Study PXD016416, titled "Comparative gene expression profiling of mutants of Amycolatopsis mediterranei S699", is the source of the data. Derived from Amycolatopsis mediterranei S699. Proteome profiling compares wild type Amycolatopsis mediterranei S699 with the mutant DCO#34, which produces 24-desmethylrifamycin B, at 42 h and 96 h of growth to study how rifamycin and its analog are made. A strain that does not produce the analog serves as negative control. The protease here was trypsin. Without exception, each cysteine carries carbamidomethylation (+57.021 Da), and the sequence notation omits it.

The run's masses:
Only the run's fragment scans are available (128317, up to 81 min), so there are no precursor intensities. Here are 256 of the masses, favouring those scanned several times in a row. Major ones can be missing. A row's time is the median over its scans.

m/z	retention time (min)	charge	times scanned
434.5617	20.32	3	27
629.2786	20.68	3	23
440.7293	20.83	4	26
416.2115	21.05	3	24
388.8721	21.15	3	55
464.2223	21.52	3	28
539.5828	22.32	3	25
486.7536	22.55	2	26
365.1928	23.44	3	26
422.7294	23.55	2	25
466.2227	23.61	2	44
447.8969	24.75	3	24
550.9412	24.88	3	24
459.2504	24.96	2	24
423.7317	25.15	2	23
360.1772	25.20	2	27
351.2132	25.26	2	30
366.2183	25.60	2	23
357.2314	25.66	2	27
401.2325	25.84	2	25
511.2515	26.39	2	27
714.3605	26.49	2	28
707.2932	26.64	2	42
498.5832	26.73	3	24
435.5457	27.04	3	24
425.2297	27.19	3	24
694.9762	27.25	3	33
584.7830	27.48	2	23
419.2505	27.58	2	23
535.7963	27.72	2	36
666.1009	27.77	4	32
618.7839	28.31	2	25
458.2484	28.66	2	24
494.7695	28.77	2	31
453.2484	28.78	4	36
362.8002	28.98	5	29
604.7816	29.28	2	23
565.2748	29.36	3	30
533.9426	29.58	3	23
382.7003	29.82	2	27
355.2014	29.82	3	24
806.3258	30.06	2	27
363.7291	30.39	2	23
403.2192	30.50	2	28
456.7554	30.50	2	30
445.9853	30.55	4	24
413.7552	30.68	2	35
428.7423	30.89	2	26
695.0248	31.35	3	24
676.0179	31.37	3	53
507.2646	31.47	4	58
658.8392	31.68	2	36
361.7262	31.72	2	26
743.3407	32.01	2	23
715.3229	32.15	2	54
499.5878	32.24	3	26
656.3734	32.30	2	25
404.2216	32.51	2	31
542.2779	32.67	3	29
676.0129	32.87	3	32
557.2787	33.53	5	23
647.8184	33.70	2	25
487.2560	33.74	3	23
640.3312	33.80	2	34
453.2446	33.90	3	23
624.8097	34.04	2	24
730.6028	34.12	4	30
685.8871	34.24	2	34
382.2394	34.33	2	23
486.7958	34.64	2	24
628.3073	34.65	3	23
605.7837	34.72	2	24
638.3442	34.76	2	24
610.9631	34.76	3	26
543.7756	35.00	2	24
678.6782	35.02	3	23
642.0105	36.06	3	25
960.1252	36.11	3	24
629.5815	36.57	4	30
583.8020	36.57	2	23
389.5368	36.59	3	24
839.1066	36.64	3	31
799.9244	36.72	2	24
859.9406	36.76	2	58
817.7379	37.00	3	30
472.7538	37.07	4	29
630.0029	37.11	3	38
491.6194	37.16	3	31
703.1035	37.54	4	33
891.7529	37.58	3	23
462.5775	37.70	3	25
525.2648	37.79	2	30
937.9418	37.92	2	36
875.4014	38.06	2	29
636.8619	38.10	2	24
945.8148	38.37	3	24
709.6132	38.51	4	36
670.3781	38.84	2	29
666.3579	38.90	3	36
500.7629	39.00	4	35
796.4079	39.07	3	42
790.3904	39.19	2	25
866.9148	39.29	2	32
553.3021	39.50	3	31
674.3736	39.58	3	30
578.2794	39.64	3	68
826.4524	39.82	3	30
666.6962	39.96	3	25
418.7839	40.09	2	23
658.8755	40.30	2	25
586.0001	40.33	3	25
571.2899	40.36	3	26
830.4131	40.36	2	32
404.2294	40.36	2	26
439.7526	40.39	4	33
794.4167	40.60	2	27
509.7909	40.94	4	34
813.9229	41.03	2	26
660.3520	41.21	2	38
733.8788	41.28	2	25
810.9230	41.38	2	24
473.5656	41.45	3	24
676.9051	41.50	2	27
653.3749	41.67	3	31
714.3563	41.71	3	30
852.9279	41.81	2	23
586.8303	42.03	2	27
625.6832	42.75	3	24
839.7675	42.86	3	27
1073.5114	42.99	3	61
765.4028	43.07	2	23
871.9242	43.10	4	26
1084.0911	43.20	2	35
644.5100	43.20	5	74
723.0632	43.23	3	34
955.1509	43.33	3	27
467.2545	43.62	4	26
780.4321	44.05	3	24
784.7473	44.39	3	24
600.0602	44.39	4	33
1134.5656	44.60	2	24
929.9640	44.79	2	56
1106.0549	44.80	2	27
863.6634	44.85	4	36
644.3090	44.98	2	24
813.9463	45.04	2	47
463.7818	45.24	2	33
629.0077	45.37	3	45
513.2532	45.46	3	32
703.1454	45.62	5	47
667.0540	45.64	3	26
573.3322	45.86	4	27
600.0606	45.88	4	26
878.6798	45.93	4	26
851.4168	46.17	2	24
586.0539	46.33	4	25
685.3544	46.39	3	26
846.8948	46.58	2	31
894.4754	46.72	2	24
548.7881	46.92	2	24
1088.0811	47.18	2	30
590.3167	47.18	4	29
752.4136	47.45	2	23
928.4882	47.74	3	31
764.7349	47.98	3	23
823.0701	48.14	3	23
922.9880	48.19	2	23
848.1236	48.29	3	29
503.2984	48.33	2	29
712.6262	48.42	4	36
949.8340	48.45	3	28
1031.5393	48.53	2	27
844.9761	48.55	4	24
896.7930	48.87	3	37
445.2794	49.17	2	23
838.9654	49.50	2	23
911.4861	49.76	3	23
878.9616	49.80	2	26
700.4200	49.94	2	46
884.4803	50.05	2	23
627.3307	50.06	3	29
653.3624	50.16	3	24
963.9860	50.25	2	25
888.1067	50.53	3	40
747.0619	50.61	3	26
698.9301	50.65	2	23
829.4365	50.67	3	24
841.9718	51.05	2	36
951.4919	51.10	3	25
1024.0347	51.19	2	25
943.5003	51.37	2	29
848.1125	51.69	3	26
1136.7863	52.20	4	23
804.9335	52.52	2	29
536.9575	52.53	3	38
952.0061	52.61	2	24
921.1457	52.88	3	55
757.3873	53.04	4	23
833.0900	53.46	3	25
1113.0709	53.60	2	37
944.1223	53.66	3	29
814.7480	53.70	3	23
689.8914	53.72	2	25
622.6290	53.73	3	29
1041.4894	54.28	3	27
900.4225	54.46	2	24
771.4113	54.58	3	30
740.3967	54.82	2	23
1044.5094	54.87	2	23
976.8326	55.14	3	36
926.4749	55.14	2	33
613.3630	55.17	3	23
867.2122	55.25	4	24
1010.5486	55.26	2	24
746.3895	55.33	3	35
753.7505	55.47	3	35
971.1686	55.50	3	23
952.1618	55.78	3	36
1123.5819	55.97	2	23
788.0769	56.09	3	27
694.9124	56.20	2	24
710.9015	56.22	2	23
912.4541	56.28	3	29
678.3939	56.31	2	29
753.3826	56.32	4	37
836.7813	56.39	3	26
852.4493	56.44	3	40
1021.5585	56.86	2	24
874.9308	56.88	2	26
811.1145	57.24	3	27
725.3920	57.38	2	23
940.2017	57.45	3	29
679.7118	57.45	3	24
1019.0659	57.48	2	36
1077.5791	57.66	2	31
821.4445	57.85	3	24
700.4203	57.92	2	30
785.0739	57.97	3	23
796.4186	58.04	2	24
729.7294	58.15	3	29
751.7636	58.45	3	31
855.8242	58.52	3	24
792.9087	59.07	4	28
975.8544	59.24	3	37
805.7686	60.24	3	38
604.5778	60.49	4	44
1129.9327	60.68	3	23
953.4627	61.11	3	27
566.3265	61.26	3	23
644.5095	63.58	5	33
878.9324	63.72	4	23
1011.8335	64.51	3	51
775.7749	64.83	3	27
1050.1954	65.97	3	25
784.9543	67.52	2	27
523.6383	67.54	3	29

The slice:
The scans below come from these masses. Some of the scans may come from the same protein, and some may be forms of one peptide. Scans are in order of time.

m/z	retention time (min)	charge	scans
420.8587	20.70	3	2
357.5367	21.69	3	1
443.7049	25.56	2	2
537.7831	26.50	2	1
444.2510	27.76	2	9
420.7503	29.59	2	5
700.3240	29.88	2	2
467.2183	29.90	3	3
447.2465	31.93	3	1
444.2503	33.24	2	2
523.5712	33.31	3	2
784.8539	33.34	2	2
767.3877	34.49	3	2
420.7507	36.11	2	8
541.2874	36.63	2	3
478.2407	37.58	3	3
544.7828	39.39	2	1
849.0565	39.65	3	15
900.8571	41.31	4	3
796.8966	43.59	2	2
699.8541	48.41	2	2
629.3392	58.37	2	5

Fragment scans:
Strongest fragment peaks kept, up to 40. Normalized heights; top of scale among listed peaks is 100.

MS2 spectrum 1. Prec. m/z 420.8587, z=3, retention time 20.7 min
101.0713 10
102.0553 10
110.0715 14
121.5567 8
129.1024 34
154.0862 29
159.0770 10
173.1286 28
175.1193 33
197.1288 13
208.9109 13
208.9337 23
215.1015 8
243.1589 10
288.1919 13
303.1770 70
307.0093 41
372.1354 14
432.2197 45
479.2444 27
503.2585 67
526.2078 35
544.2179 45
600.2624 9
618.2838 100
Marked peaks:
ion	m/z
y5	618.28
y2	303.18
y4	503.26
b5	544.22
y3	432.22
b5-H2O	526.21
y1	175.12
b3	372.14
Imm-H	110.07
Imm-E	102.06
Imm-Q	101.07
int(VD)	215.10
Sequences that fit: {"SM[+15.9949]HATVDAEQR": "99%"}
Source protein: ATP-binding protein (RAM_06050, A0A9R0NS94)

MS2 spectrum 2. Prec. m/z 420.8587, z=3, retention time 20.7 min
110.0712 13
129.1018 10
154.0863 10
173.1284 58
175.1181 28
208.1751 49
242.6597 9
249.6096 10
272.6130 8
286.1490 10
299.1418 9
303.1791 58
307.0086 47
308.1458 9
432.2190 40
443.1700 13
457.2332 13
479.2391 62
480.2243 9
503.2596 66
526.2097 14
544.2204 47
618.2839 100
Same precursor as scan 1 and at about the same time. Shared peaks include that scan's b5, y1, y2, y3, y4 and y5.
Marked peaks:
ion	m/z
y5	618.28
y4	503.26
y2	303.18
b5	544.22
y3	432.22
y1	175.12
b5-H2O	526.21
Imm-H	110.07
b4	443.17
y2-NH3	286.15
b5^2+	272.61
Sequences that fit: {"SM[+15.9949]HATVDAEQR": "99%"}
Source protein: ATP-binding protein (RAM_06050, A0A9R0NS94)

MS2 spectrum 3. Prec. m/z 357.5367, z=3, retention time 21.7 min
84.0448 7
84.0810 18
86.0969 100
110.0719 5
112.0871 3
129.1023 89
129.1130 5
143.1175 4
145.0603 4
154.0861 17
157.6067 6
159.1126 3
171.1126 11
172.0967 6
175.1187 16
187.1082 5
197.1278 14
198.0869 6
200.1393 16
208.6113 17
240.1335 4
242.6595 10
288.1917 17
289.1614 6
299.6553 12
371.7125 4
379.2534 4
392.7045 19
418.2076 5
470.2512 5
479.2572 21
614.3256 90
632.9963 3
Marked peaks:
ion	m/z
Imm-L/I	86.10
y5	614.33
y9^2+	479.26
Imm-K-NH3	84.08
y1	175.12
int(AK)	200.14
int(PV)	197.13
b2	171.11
Imm-E-H2O	84.04
y2	289.16
y9-H2O^2+	470.25
y3	418.21
Imm-R	129.11
y6^2+	371.71
b3-H2O	240.13
int(GS)	145.06
a2	143.12
Imm-R-NH3	112.09
Sequences that fit: {"LGSAKPVENR": "99%"}
Source protein: Glycosyl transferase (RAM_00610, A0A9R0NQ90)

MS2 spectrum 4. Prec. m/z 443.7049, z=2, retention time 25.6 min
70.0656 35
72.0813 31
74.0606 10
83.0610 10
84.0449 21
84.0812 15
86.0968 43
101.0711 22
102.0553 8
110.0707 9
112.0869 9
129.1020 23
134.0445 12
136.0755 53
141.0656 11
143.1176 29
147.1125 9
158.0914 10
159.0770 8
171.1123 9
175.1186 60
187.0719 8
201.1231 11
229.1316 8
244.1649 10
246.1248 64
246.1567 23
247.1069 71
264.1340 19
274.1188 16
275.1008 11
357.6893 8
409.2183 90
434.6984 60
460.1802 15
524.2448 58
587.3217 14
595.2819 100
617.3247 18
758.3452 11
Marked peaks:
ion	m/z
y5	595.28
y3	409.22
prec-H2O^2+	434.70
y1	175.12
y4	524.24
Imm-Y	136.08
y2	246.16
a1	101.07
Imm-Q-NH3	84.04
a2	264.13
b2-H2O	274.12
b4-H2O	460.18
y6	758.35
b2-NH3	275.10
y1-NH3	158.09
Imm-R-NH3	112.09
y2-NH3	229.13
int(AD)	187.07
int(AD-CO)	159.08
Sequences that fit: {"QYADYAR": "99%"}
Source protein: ATP-binding protein (RAM_06050, A0A9R0NS94)

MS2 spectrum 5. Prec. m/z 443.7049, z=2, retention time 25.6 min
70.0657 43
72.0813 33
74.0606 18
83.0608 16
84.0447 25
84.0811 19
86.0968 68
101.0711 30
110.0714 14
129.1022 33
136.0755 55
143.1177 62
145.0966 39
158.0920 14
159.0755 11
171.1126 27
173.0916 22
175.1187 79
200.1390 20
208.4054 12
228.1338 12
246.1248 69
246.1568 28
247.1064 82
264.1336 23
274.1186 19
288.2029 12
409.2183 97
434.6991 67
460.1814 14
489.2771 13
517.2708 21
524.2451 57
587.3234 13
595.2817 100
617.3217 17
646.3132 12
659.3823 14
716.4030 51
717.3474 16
Same precursor as scan 4 and at about the same time. The peaks in common include that scan's y1, y2, y3, y4 and y5.
Marked peaks:
ion	m/z
y5	595.28
y3	409.22
y1	175.12
prec-H2O^2+	434.70
y4	524.25
Imm-Y	136.08
a1	101.07
y2	246.16
Imm-Q-NH3	84.04
a2	264.13
b2-H2O	274.12
y1-NH3	158.09
b4-H2O	460.18
Sequences that fit: {"QYADYAR": "99%"}
Source protein: ATP-binding protein (RAM_06050, A0A9R0NS94)

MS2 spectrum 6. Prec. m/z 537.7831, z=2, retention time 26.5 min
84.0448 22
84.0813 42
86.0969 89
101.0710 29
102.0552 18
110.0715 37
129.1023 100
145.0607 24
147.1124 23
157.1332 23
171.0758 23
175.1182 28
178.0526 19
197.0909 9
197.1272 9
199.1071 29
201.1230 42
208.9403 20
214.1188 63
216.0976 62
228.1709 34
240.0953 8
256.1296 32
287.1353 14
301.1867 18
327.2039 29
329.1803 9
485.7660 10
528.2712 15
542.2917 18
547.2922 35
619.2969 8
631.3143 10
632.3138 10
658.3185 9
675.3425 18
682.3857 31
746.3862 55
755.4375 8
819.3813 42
Marked peaks:
ion	m/z
y1-H2O	129.10
Imm-L/I	86.10
b3	216.10
y7	746.39
Imm-K-NH3	84.08
y5	547.29
y2-H2O	228.17
y7-CH4SO	682.39
Imm-Q	101.07
b2	145.06
y1	147.11
Imm-Q-NH3	84.04
y6	675.34
a4	301.19
b6	528.27
y6-NH3	658.32
b4	329.18
Sequences that fit: {"SGAIAQGPM[+15.9949]VK": "99%"}
Source protein: Aminotransferase (RAM_01055, A0A9R0NQF5)

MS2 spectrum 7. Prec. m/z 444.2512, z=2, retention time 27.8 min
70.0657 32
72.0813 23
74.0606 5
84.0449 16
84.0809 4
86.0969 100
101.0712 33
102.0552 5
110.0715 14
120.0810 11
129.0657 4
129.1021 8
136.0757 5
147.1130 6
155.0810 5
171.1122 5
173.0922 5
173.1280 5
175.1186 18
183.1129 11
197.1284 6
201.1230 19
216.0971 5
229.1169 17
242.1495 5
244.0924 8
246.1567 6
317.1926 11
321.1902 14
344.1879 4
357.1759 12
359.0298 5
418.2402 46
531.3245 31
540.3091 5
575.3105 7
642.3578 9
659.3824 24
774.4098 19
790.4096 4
Marked peaks:
ion	m/z
Imm-L/I	86.10
y4	418.24
Imm-Q	101.07
y5	531.32
y6	659.38
y7	774.41
a2	201.12
y1	175.12
b2	229.12
Imm-Q-NH3	84.04
y6-H2O^2+	321.19
b3	357.18
y3	317.19
int(DQ)	244.09
y2	246.16
int(TA-H2O)	155.08
int(TA)	173.09
int(DQ-CO)	216.10
int(QL)	242.15
Imm-T	74.06
Sequences that fit: {"LDQLTAAR": "99%"}
Source protein: Aminotransferase (RAM_01055, A0A9R0NQF5)

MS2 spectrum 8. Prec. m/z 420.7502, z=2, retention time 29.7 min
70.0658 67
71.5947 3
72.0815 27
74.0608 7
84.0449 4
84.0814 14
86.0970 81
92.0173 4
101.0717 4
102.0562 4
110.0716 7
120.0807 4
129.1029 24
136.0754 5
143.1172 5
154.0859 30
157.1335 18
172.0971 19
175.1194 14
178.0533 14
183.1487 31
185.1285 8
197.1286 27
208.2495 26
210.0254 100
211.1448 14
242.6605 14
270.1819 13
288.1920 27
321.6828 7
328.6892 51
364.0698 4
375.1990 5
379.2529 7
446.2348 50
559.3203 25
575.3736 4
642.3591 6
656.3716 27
Marked peaks:
ion	m/z
Imm-L/I	86.10
Imm-P	70.07
y6^2+	328.69
y4	446.23
int(PL-CO)	183.15
y6	656.37
y5	559.32
a2	157.13
int(PL)	211.14
y1	175.12
b2	185.13
y3	375.20
Imm-E-H2O	84.04
Imm-E	102.06
Sequences that fit: {"LAPLAAER": "99%"}
Source protein: Aminotransferase (RAM_01055, A0A9R0NQF5)

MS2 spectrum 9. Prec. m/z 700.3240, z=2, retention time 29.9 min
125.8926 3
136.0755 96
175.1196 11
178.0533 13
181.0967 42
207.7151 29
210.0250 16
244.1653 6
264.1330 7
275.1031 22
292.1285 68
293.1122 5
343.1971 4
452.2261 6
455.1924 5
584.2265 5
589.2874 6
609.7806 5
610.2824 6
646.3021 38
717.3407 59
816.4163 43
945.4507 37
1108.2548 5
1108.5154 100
Marked peaks:
ion	m/z
y9	1108.52
Imm-Y	136.08
b2	292.13
y6	717.34
y7	816.42
y5	646.30
y8	945.45
b2-NH3	275.10
y1	175.12
a2	264.13
y4	589.29
y3	452.23
y10-NH3^2+	610.28
y10-H2O^2+	609.78
int(YE)	293.11
b3	455.19
b4	584.23
Sequences that fit: {"YQYEVAGHNYR": "99%"}
Source protein: Aminotransferase (RAM_01055, A0A9R0NQF5)

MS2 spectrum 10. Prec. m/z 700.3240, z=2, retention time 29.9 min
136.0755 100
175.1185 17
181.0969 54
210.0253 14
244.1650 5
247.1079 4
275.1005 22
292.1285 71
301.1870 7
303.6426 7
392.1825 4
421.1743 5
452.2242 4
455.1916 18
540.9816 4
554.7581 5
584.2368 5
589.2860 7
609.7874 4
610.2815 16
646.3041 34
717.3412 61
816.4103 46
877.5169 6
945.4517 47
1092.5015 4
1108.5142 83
The same precursor as scan 9 and at about the same time. Recurring here: that scan's y1, y3, y4, y5, y6, y7, y8 and y9.
Marked peaks:
ion	m/z
Imm-Y	136.08
y9	1108.51
b2	292.13
y6	717.34
y8	945.45
y7	816.41
y5	646.30
b2-NH3	275.10
b3	455.19
y1	175.12
y10-NH3^2+	610.28
y4	589.29
y9^2+	554.76
b4	584.24
int(QYE)	421.17
y3	452.22
int(YEV)	392.18
y10-H2O^2+	609.79
Sequences that fit: {"YQYEVAGHNYR": "99%"}
Source protein: Aminotransferase (RAM_01055, A0A9R0NQF5)

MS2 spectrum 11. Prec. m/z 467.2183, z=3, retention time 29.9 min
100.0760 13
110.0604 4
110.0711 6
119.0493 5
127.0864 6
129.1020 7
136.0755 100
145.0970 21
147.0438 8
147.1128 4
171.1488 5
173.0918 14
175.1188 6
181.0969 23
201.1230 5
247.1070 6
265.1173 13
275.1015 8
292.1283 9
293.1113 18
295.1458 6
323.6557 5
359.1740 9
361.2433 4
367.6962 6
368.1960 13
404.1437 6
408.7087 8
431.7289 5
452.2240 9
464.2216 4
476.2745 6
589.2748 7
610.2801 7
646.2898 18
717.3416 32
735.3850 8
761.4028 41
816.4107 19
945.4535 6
The same neutral mass as scan 9, in a different charge state and at about the same time. Recurring here: scan 9's b2, y1, y3, y6, y7 and y8.
Marked peaks:
ion	m/z
Imm-Y	136.08
y6	717.34
y7	816.41
int(YE)	293.11
int(YE-CO)	265.12
b2	292.13
y6^2+	359.17
y3	452.22
y7^2+	408.71
b2-NH3	275.10
y10-NH3^2+	610.28
y8	945.45
y4^2+	295.15
Imm-H	110.07
y1	175.12
y5^2+	323.66
y8-H2O^2+	464.22
Sequences that fit: {"YQYEVAGHNYR": "99%"}
Source protein: Aminotransferase (RAM_01055, A0A9R0NQF5)

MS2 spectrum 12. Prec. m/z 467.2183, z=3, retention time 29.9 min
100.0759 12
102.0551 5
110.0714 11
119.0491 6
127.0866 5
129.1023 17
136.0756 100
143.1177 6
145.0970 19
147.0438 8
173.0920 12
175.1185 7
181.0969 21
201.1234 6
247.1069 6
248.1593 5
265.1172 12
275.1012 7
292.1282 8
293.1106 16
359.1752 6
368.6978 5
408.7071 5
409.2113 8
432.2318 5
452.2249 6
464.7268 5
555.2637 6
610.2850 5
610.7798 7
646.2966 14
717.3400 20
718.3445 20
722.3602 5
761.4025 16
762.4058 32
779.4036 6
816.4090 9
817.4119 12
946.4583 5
The same precursor as scan 11 and at about the same time. Recurring here: scan 11's b2, y1, y3, y6, y6^2+, y7 and y7^2+.
Marked peaks:
ion	m/z
Imm-Y	136.08
y6	717.34
int(YE)	293.11
int(YE-CO)	265.12
Imm-H	110.07
y7	816.41
b2	292.13
b2-NH3	275.10
y1	175.12
y6^2+	359.18
y3	452.22
y7^2+	408.71
Imm-E	102.06
Sequences that fit: {"YQYEVAGHNYR": "99%"}
Source protein: Aminotransferase (RAM_01055, A0A9R0NQF5)

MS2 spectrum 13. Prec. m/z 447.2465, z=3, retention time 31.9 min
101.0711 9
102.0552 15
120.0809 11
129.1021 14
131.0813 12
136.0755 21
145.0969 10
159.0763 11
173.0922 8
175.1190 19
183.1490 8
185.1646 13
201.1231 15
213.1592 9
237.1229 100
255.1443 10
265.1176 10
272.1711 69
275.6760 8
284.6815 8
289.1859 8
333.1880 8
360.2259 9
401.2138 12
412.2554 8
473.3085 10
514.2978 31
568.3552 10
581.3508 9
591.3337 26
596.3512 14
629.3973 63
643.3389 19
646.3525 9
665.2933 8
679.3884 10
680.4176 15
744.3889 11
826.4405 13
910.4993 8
Marked peaks:
ion	m/z
y2	272.17
y4	514.30
y10^2+	591.33
y1	175.12
y5	643.34
Imm-E	102.06
b6	596.35
b8	826.44
a2	131.08
y3	401.21
b2	159.08
y6	744.39
y2-NH3	255.14
a6	568.36
b7-H2O	679.39
Sequences that fit: {"GTARPITELEPR": "90%"}
Source protein: ATP-binding protein (RAM_06050, A0A9R0NS94)

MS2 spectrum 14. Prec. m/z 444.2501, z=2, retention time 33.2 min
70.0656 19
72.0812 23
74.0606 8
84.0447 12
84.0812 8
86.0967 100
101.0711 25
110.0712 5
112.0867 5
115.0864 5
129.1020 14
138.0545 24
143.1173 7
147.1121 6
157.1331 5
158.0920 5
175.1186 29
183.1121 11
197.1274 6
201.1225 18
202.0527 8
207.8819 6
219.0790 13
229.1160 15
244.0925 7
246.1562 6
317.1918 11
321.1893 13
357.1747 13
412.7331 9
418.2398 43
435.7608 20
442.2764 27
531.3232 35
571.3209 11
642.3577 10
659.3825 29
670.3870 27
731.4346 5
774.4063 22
The same precursor as scan 7, but 5 min later. The peaks in common include that scan's b3, y1, y2, y3, y4, y5, y6 and y7.
Marked peaks:
ion	m/z
Imm-L/I	86.10
y4	418.24
y5	531.32
y6	659.38
y1	175.12
Imm-Q	101.07
y7	774.41
a2	201.12
b2	229.12
y6-H2O^2+	321.19
b3	357.17
Imm-Q-NH3	84.04
y3	317.19
Imm-T	74.06
int(DQ)	244.09
y2	246.16
y1-NH3	158.09
Imm-R-NH3	112.09
Sequences that fit: {"LDQLTAAR": "99%"}
Source protein: Aminotransferase (RAM_01055, A0A9R0NQF5)

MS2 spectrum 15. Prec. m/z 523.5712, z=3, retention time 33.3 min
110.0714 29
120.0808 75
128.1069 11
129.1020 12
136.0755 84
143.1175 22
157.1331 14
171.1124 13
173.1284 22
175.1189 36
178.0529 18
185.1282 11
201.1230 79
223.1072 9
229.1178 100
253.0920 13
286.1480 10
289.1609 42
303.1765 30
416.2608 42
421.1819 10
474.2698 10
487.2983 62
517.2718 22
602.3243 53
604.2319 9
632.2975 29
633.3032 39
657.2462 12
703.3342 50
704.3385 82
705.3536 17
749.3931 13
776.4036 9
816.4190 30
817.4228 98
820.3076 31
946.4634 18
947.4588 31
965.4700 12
Marked peaks:
ion	m/z
Imm-Y	136.08
Imm-F	120.08
y4	487.30
y5	602.32
y3	416.26
y1	175.12
y8-H2O	947.46
b7	820.31
y2	303.18
Imm-H	110.07
int(AL-CO)	157.13
y6	749.39
y8	965.47
int(AL)	185.13
y2-NH3	286.15
b5	604.23
a2	223.11
Sequences that fit: {"YSSHETDFDALQR": "99%"}
Source protein: DUF3073 domain-containing protein (RAM_46285, A0A9R0P7M1)
Looks chimeric with: VEIADIDNR (2+, m/z 522.77): b2 229.12, y2 289.16, y4 517.27, y5 632.30, y6 703.33, y7 816.42

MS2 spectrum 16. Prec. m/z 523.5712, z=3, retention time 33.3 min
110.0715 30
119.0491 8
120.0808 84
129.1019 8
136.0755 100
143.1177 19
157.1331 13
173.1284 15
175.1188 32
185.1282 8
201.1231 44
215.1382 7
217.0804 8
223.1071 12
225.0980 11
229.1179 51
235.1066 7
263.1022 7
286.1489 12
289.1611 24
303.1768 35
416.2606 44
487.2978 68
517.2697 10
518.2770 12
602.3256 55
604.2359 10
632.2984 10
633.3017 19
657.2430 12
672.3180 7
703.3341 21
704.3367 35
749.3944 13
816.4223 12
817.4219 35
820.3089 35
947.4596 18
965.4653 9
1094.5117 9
Same precursor as scan 15 and at about the same time. Shared peaks include that scan's b7, y1, y2, y3, y4, y5, y6 and y8.
Marked peaks:
ion	m/z
Imm-Y	136.08
Imm-F	120.08
y4	487.30
y5	602.33
y3	416.26
b7	820.31
y2	303.18
y1	175.12
Imm-H	110.07
y8-H2O	947.46
int(AL-CO)	157.13
y6	749.39
y2-NH3	286.15
a2	223.11
int(SH)	225.10
b5	604.24
y8	965.47
y9	1094.51
int(TD)	217.08
int(AL)	185.13
int(DF)	263.10
int(DF-CO)	235.11
Sequences that fit: {"YSSHETDFDALQR": "99%"}
Source protein: DUF3073 domain-containing protein (RAM_46285, A0A9R0P7M1)
Looks chimeric with: VEIADIDNR (2+, m/z 522.77): b2 229.12, y2 289.16, y4 517.27, y5 632.30, y6 703.33, y7 816.42

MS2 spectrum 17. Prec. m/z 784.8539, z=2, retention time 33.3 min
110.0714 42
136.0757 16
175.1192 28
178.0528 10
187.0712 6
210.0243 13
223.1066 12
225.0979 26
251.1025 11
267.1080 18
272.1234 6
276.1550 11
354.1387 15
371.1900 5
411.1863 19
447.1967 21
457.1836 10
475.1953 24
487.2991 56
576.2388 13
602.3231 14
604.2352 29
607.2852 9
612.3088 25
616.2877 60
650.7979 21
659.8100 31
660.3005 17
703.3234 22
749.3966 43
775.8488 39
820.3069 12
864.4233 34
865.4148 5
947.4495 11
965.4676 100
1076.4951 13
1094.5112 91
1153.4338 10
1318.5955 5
The same neutral mass as scan 15, in a different charge state and at about the same time. Shared peaks include scan 15's b5, b7, y1, y4, y5, y6 and y8.
Marked peaks:
ion	m/z
y8	965.47
y9	1094.51
y10^2+	616.29
y4	487.30
y6	749.40
Imm-H	110.07
prec-H2O^2+	775.85
y7	864.42
y11^2+	659.81
b5	604.24
y1	175.12
int(SH)	225.10
b4	475.20
y12^2+	703.32
a4	447.20
y11-H2O^2+	650.80
int(HE)	267.11
Imm-Y	136.08
int(SHE)	354.14
y5	602.32
y9-H2O	1076.50
a5	576.24
b7	820.31
a2	223.11
y8-H2O	947.45
b2	251.10
b4-H2O	457.18
b10	1153.43
y10-H2O^2+	607.29
int(DA)	187.07
y11	1318.60
Sequences that fit: {"YSSHETDFDALQR": "99%"}
Source protein: DUF3073 domain-containing protein (RAM_46285, A0A9R0P7M1)

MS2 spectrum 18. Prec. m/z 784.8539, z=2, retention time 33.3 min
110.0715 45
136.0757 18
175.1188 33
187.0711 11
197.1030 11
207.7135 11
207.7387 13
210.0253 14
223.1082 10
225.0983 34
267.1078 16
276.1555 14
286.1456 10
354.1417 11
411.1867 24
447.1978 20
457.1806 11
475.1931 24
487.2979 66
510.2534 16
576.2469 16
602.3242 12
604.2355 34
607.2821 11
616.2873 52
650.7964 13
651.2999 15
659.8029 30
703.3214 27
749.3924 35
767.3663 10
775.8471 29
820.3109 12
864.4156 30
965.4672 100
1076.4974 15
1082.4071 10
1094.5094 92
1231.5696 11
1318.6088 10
The same precursor as scan 17 and at about the same time. The peaks in common include scan 17's y6, y7, y8, y9, y10^2+, y11, y11^2+ and y12^2+.
Marked peaks:
ion	m/z
y8	965.47
y9	1094.51
y4	487.30
y10^2+	616.29
Imm-H	110.07
y6	749.39
int(SH)	225.10
b5	604.24
y1	175.12
y11^2+	659.80
y7	864.42
prec-H2O^2+	775.85
y12^2+	703.32
b4	475.19
a4	447.20
Imm-Y	136.08
int(HE)	267.11
y11-H2O^2+ iso1	651.30
y9-H2O	1076.50
y11-H2O^2+	650.80
b7	820.31
y5	602.32
y10	1231.57
int(SH-CO)	197.10
int(DA)	187.07
y10-H2O^2+	607.28
int(SHE)	354.14
b4-H2O	457.18
b9	1082.41
a2	223.11
y11	1318.61
Sequences that fit: {"YSSHETDFDALQR": "99%"}
Source protein: DUF3073 domain-containing protein (RAM_46285, A0A9R0P7M1)

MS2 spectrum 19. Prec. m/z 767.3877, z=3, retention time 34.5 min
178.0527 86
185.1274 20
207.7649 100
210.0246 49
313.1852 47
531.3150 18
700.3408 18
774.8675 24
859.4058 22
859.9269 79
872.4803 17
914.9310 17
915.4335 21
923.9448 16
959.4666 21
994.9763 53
Marked peaks: -
Sequences that fit: unassigned

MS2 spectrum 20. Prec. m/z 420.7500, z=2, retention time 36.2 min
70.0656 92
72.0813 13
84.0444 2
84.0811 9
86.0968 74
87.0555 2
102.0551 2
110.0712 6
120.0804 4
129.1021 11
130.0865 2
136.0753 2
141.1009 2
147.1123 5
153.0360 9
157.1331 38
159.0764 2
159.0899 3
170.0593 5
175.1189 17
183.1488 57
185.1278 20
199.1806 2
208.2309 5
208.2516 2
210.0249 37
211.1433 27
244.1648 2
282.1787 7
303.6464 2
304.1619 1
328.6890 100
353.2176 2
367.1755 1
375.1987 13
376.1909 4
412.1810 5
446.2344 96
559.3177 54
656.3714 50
The same precursor as scan 8, but 7 min later. The peaks in common include scan 8's b2, y1, y3, y4, y5, y6 and y6^2+.
Marked peaks:
ion	m/z
y6^2+	328.69
y4	446.23
Imm-P	70.07
Imm-L/I	86.10
int(PL-CO)	183.15
y5	559.32
y6	656.37
a2	157.13
int(PL)	211.14
b2	185.13
y1	175.12
y3	375.20
b3	282.18
Imm-E-H2O	84.04
Imm-E	102.06
int(APLA)	353.22
y2	304.16
Sequences that fit: {"LAPLAAER": "99%"}
Source protein: Aminotransferase (RAM_01055, A0A9R0NQF5)

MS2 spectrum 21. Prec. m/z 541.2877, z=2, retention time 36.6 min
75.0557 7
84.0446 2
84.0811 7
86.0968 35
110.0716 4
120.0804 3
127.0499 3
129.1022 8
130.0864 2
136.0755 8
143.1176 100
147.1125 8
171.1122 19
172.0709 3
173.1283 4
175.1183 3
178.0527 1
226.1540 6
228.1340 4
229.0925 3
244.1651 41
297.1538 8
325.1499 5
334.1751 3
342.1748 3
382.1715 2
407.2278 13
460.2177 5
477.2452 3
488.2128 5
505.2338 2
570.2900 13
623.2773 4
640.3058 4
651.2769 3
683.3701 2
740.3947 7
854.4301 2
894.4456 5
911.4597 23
Marked peaks:
ion	m/z
a2	143.12
y2	244.17
Imm-L/I	86.10
y8	911.46
b2	171.11
y4	570.29
y3	407.23
y1	147.11
y1-H2O	129.10
Imm-Y	136.08
y6	740.39
Imm-K-NH3	84.08
y2-H2O	226.15
b4-NH3	325.15
b3	228.13
int(GIY)	334.18
int(GN)	172.07
b4	342.17
int(GNG)	229.09
b5-NH3	382.17
y1-NH3	130.09
y7	854.43
y5	683.37
Sequences that fit: {"GIGNGIYYPK": "99%"}
Source protein: Aminotransferase (RAM_01055, A0A9R0NQF5)

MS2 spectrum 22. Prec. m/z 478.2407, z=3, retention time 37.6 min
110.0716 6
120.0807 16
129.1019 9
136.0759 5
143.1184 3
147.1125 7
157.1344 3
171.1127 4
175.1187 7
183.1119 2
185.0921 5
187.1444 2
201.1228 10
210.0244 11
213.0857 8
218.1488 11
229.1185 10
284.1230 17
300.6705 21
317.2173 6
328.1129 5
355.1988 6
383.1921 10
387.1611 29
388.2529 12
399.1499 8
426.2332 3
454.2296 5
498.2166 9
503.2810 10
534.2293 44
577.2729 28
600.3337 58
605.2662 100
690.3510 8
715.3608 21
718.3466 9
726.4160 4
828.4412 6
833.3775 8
Marked peaks:
ion	m/z
b5	605.27
y6	600.33
b4	534.23
b3	387.16
a5	577.27
y6^2+	300.67
y7	715.36
int(PDA)	284.12
Imm-F	120.08
y4	388.25
y2	218.15
y2-NH3	201.12
int(PDAV)	383.19
int(ID)	229.12
y5	503.28
y1-H2O	129.10
b6	718.35
int(DPDA)	399.15
int(DP)	213.09
b7	833.38
a6	690.35
y1	147.11
y8	828.44
y3	317.22
int(DPD)	328.11
int(PDAVA)	454.23
int(DP-CO)	185.09
int(AV)	171.11
int(AV-CO)	143.12
Sequences that fit: {"RDDFAIDPDAVAK": "99%"}
Source protein: Aminotransferase (RAM_01055, A0A9R0NQF5)

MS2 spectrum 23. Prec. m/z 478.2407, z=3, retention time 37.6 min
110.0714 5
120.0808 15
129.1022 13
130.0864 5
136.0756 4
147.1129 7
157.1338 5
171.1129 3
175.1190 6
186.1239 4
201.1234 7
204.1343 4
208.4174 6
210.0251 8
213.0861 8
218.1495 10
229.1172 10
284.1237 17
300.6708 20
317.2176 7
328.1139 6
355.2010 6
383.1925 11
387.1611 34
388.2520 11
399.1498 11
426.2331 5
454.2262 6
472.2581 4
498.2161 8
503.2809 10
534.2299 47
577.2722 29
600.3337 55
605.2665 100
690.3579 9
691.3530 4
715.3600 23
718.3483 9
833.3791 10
The same precursor as scan 22 and at about the same time. The peaks in common include scan 22's y1, y2, y3, y4, y5, y6, y6^2+ and y7.
Marked peaks:
ion	m/z
b5	605.27
y6	600.33
b4	534.23
b3	387.16
a5	577.27
y7	715.36
y6^2+	300.67
int(PDA)	284.12
Imm-F	120.08
y1-H2O	129.10
int(PDAV)	383.19
int(DPDA)	399.15
y4	388.25
y2	218.15
int(ID)	229.12
y5	503.28
b7	833.38
a6	690.36
b6	718.35
int(DP)	213.09
y2-NH3	201.12
y1	147.11
y3	317.22
int(PDAVA)	454.23
int(DPD)	328.11
y1-NH3	130.09
int(AV)	171.11
Sequences that fit: {"RDDFAIDPDAVAK": "99%"}
Source protein: Aminotransferase (RAM_01055, A0A9R0NQF5)

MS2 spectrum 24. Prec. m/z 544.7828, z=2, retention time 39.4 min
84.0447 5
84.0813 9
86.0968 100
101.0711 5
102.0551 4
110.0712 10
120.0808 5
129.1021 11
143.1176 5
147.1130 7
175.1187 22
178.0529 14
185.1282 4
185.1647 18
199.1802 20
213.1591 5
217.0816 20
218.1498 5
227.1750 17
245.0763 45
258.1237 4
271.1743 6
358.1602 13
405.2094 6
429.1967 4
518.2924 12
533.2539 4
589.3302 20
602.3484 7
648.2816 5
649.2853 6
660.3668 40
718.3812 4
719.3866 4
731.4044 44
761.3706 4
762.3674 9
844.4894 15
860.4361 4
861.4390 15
Marked peaks:
ion	m/z
Imm-L/I	86.10
b2	245.08
y7	731.40
y6	660.37
y1	175.12
a2	217.08
y5	589.33
y8	844.49
b3	358.16
y4	518.29
y3	405.21
Imm-E-H2O	84.04
b4	429.20
int(LA)	185.13
Imm-E	102.06
Sequences that fit: {"DELAAALTER": "99%"}
Source protein: Aminotransferase (RAM_01055, A0A9R0NQF5)
Looks chimeric with: LLVLDAEDAK (2+, m/z 543.81): y1 147.11, y2 218.15, b2 227.18, y5 533.25, y6 648.28, y7 761.37, y8 860.44

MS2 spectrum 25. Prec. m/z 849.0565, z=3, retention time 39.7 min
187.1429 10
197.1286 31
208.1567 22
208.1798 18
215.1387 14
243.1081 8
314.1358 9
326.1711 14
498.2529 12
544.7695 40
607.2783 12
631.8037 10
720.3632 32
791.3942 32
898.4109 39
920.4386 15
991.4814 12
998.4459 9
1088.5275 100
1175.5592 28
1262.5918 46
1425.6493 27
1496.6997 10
Marked peaks: -
Sequences that fit: no confident match

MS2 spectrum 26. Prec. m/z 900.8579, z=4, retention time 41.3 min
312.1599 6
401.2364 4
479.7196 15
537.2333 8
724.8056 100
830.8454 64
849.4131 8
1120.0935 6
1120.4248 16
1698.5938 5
Marked peaks:
ion	m/z
y11^2+	724.81
y13^2+	830.85
y29^3+ iso1	1120.42
y7^2+	479.72
y8^2+	537.23
y29^3+	1120.09
Sequences that fit: {"ELSSNSSGSHYEESDSEDPDPYDDGYDEYRR": "60%"}
Source protein: DUF3073 domain-containing protein (RAM_46285, A0A9R0P7M1), if the peptide is right

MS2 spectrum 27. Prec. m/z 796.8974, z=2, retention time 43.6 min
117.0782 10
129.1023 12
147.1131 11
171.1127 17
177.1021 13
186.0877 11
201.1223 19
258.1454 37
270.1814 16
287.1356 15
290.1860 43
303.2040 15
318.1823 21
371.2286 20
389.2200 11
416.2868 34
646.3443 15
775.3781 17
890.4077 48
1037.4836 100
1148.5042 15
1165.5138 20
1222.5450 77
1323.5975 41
Marked peaks:
ion	m/z
y9	1037.48
y11	1222.55
y8	890.41
y12	1323.60
int(GVT)	258.15
y4	416.29
b4	371.23
int(VT)	201.12
b2	171.11
y7	775.38
b3	270.18
y6	646.34
int(TGQ)	287.14
y10-NH3	1148.50
y3	303.20
y1-H2O	129.10
int(GQ)	186.09
y1	147.11
Sequences that fit: {"LGVTGQFDEDDLGVK": "99%"}
Source protein: ATP-binding protein (RAM_06050, A0A9R0NS94)

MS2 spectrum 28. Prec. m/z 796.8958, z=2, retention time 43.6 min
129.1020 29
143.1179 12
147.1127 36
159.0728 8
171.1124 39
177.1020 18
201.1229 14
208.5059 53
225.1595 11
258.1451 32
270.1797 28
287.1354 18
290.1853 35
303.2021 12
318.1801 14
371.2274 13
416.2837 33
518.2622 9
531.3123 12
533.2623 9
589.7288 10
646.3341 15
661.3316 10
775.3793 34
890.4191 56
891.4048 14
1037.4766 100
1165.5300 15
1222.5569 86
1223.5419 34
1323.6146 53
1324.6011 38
Same precursor as scan 27 and at about the same time. Shared peaks include that scan's y3, y4, y6, y7, y8, y9, y11 and y12.
Marked peaks:
ion	m/z
y9	1037.48
y11	1222.56
y8	890.42
y12	1323.61
b2	171.11
y1	147.11
y7	775.38
y4	416.28
int(GVT)	258.15
y1-H2O	129.10
b3	270.18
int(TGQ)	287.14
y10	1165.53
y6	646.33
int(VT)	201.12
b4	371.23
a2	143.12
y5	531.31
y3	303.20
Sequences that fit: {"LGVTGQFDEDDLGVK": "99%"}
Source protein: ATP-binding protein (RAM_06050, A0A9R0NS94)

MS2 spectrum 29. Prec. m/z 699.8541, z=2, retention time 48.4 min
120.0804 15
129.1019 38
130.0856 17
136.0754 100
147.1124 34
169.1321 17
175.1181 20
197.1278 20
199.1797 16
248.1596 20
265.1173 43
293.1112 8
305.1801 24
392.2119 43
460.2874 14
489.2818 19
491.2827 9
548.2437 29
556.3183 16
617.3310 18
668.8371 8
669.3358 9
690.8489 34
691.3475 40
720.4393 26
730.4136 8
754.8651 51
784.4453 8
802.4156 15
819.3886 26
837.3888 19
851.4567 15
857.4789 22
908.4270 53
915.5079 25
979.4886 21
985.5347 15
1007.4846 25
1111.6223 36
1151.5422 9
Marked peaks:
ion	m/z
b8	908.43
y4	392.21
prec-H2O^2+ iso1	691.35
y1-H2O	129.10
prec-H2O^2+	690.85
y1	147.11
b4	548.24
b9	1007.48
y3	305.18
a9	979.49
y2	248.16
b7	837.39
y1-NH3	130.09
y9	851.46
Imm-F	120.08
b11	1151.54
y5	491.28
Sequences that fit: {"RFEDAFAAVSGTK": "99%"}
Source protein: Aminotransferase (RAM_01055, A0A9R0NQF5)

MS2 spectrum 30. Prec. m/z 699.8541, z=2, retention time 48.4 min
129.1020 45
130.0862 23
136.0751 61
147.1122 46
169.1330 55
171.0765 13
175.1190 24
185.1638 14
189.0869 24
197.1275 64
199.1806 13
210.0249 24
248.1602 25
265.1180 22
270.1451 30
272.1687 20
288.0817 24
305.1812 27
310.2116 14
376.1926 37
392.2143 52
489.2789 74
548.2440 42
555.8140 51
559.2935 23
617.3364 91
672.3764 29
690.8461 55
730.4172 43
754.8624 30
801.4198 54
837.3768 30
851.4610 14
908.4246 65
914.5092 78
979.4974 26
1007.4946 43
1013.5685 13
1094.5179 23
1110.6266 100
The same precursor as scan 29 and at about the same time. Recurring here: that scan's b7, b8, b9, y1, y2, y3, y4 and y9.
Marked peaks:
ion	m/z
b8	908.42
prec-H2O^2+	690.85
y4	392.21
y1	147.11
y1-H2O	129.10
b9	1007.49
b4	548.24
b7	837.38
y3	305.18
a9	979.50
y2	248.16
b10	1094.52
y1-NH3	130.09
y9	851.46
Sequences that fit: {"RFEDAFAAVSGTK": "99%"}
Source protein: Aminotransferase (RAM_01055, A0A9R0NQF5)
Looks chimeric with: TSVPVIELNNGVR (2+, m/z 699.39): y1 175.12, b2 189.09, y5 559.29, y6 672.38, y7 801.42, y8 914.51, y9 1013.57, y10 1110.63

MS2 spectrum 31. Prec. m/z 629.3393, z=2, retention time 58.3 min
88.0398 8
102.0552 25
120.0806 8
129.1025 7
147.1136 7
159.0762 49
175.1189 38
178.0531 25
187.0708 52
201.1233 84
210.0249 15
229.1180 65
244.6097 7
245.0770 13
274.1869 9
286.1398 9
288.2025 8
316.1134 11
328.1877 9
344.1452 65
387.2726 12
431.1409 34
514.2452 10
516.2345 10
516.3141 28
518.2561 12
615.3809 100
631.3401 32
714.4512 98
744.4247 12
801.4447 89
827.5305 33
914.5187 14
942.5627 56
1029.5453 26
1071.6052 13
Marked peaks:
ion	m/z
y5	615.38
y6	714.45
y8	942.56
b2	187.07
a2	159.08
y1	175.12
b4	431.14
y7	827.53
y4	516.31
Imm-E	102.06
y9	1071.61
int(ED)	245.08
y3	387.27
b3	316.11
int(DLV)	328.19
y2	288.20
a1	88.04
Sequences that fit: {"DAEDLVVEVLR": "99%"}
Source protein: Aminotransferase (RAM_01055, A0A9R0NQF5)
Looks chimeric with: DLDLGLLDEVR (2+, m/z 629.34): b2 229.12, y2 274.19, b3 344.15, y4 518.26, y5 631.34, y6 744.42, y7 801.44

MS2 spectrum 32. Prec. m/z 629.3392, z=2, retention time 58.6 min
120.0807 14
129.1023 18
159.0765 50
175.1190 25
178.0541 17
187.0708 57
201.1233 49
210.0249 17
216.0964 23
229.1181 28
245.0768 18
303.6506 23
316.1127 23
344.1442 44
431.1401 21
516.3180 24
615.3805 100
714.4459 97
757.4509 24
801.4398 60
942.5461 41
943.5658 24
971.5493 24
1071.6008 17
Same precursor as scan 31 and at about the same time. The peaks in common include scan 31's b2, b3, b4, y1, y4, y5, y6 and y9.
Marked peaks:
ion	m/z
y5	615.38
y6	714.45
b2	187.07
a2	159.08
int(DL-CO)	201.12
int(DL)	229.12
y1	175.12
y4	516.32
b3	316.11
b4	431.14
int(ED)	245.08
y9	1071.60
Sequences that fit: {"DAEDLVVEVLR": "99%"}
Source protein: Aminotransferase (RAM_01055, A0A9R0NQF5)

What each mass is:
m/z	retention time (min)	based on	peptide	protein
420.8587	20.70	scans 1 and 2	SM[+15.9949]HATVDAEQR	ATP-binding protein (A0A9R0NS94)
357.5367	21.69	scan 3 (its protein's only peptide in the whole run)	LGSAKPVENR	Glycosyl transferase (A0A9R0NQ90) (rests on one peptide)
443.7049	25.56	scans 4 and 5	QYADYAR	ATP-binding protein (A0A9R0NS94)
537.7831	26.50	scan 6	SGAIAQGPM[+15.9949]VK	Aminotransferase (A0A9R0NQF5)
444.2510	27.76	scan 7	LDQLTAAR	Aminotransferase (A0A9R0NQF5)
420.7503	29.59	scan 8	LAPLAAER	Aminotransferase (A0A9R0NQF5)
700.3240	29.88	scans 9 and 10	YQYEVAGHNYR	Aminotransferase (A0A9R0NQF5)
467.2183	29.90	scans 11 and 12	YQYEVAGHNYR	Aminotransferase (A0A9R0NQF5)
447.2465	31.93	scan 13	GTARPITELEPR	ATP-binding protein (A0A9R0NS94)
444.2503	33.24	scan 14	LDQLTAAR	Aminotransferase (A0A9R0NQF5)
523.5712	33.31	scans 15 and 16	YSSHETDFDALQR	DUF3073 domain-containing protein (A0A9R0P7M1)
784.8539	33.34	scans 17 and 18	YSSHETDFDALQR	DUF3073 domain-containing protein (A0A9R0P7M1)
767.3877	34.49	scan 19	not assigned	-
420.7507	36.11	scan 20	LAPLAAER	Aminotransferase (A0A9R0NQF5)
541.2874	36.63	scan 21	GIGNGIYYPK	Aminotransferase (A0A9R0NQF5)
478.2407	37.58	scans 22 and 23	RDDFAIDPDAVAK	Aminotransferase (A0A9R0NQF5)
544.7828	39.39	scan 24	DELAAALTER	Aminotransferase (A0A9R0NQF5)
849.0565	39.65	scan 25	not assigned	-
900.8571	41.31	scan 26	ELSSNSSGSHYEESDSEDPDPYDDGYDEYRR (uncertain)	DUF3073 domain-containing protein (A0A9R0P7M1), if the peptide is right
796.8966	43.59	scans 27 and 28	LGVTGQFDEDDLGVK	ATP-binding protein (A0A9R0NS94)
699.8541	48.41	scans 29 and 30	RFEDAFAAVSGTK	Aminotransferase (A0A9R0NQF5)
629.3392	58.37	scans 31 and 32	DAEDLVVEVLR	Aminotransferase (A0A9R0NQF5)

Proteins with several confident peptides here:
- Scans 1, 2, 4, 5, 13, 27 and 28: 4 peptides of ATP-binding protein (RAM_06050, A0A9R0NS94). These scans cover residues 117-131, 193-199, 245-256 and 263-273 of its 314 residues.
- Scans 6, 7, 8, 9, 10, 11, 12, 14, 20, 21, 22, 23, 24, 29, 30, 31 and 32: 9 peptides of Aminotransferase (RAM_01055, A0A9R0NQF5). These scans cover residues 11-45, 100-112, 136-143, 211-221, 237-244 and 290-309 of its 368 residues.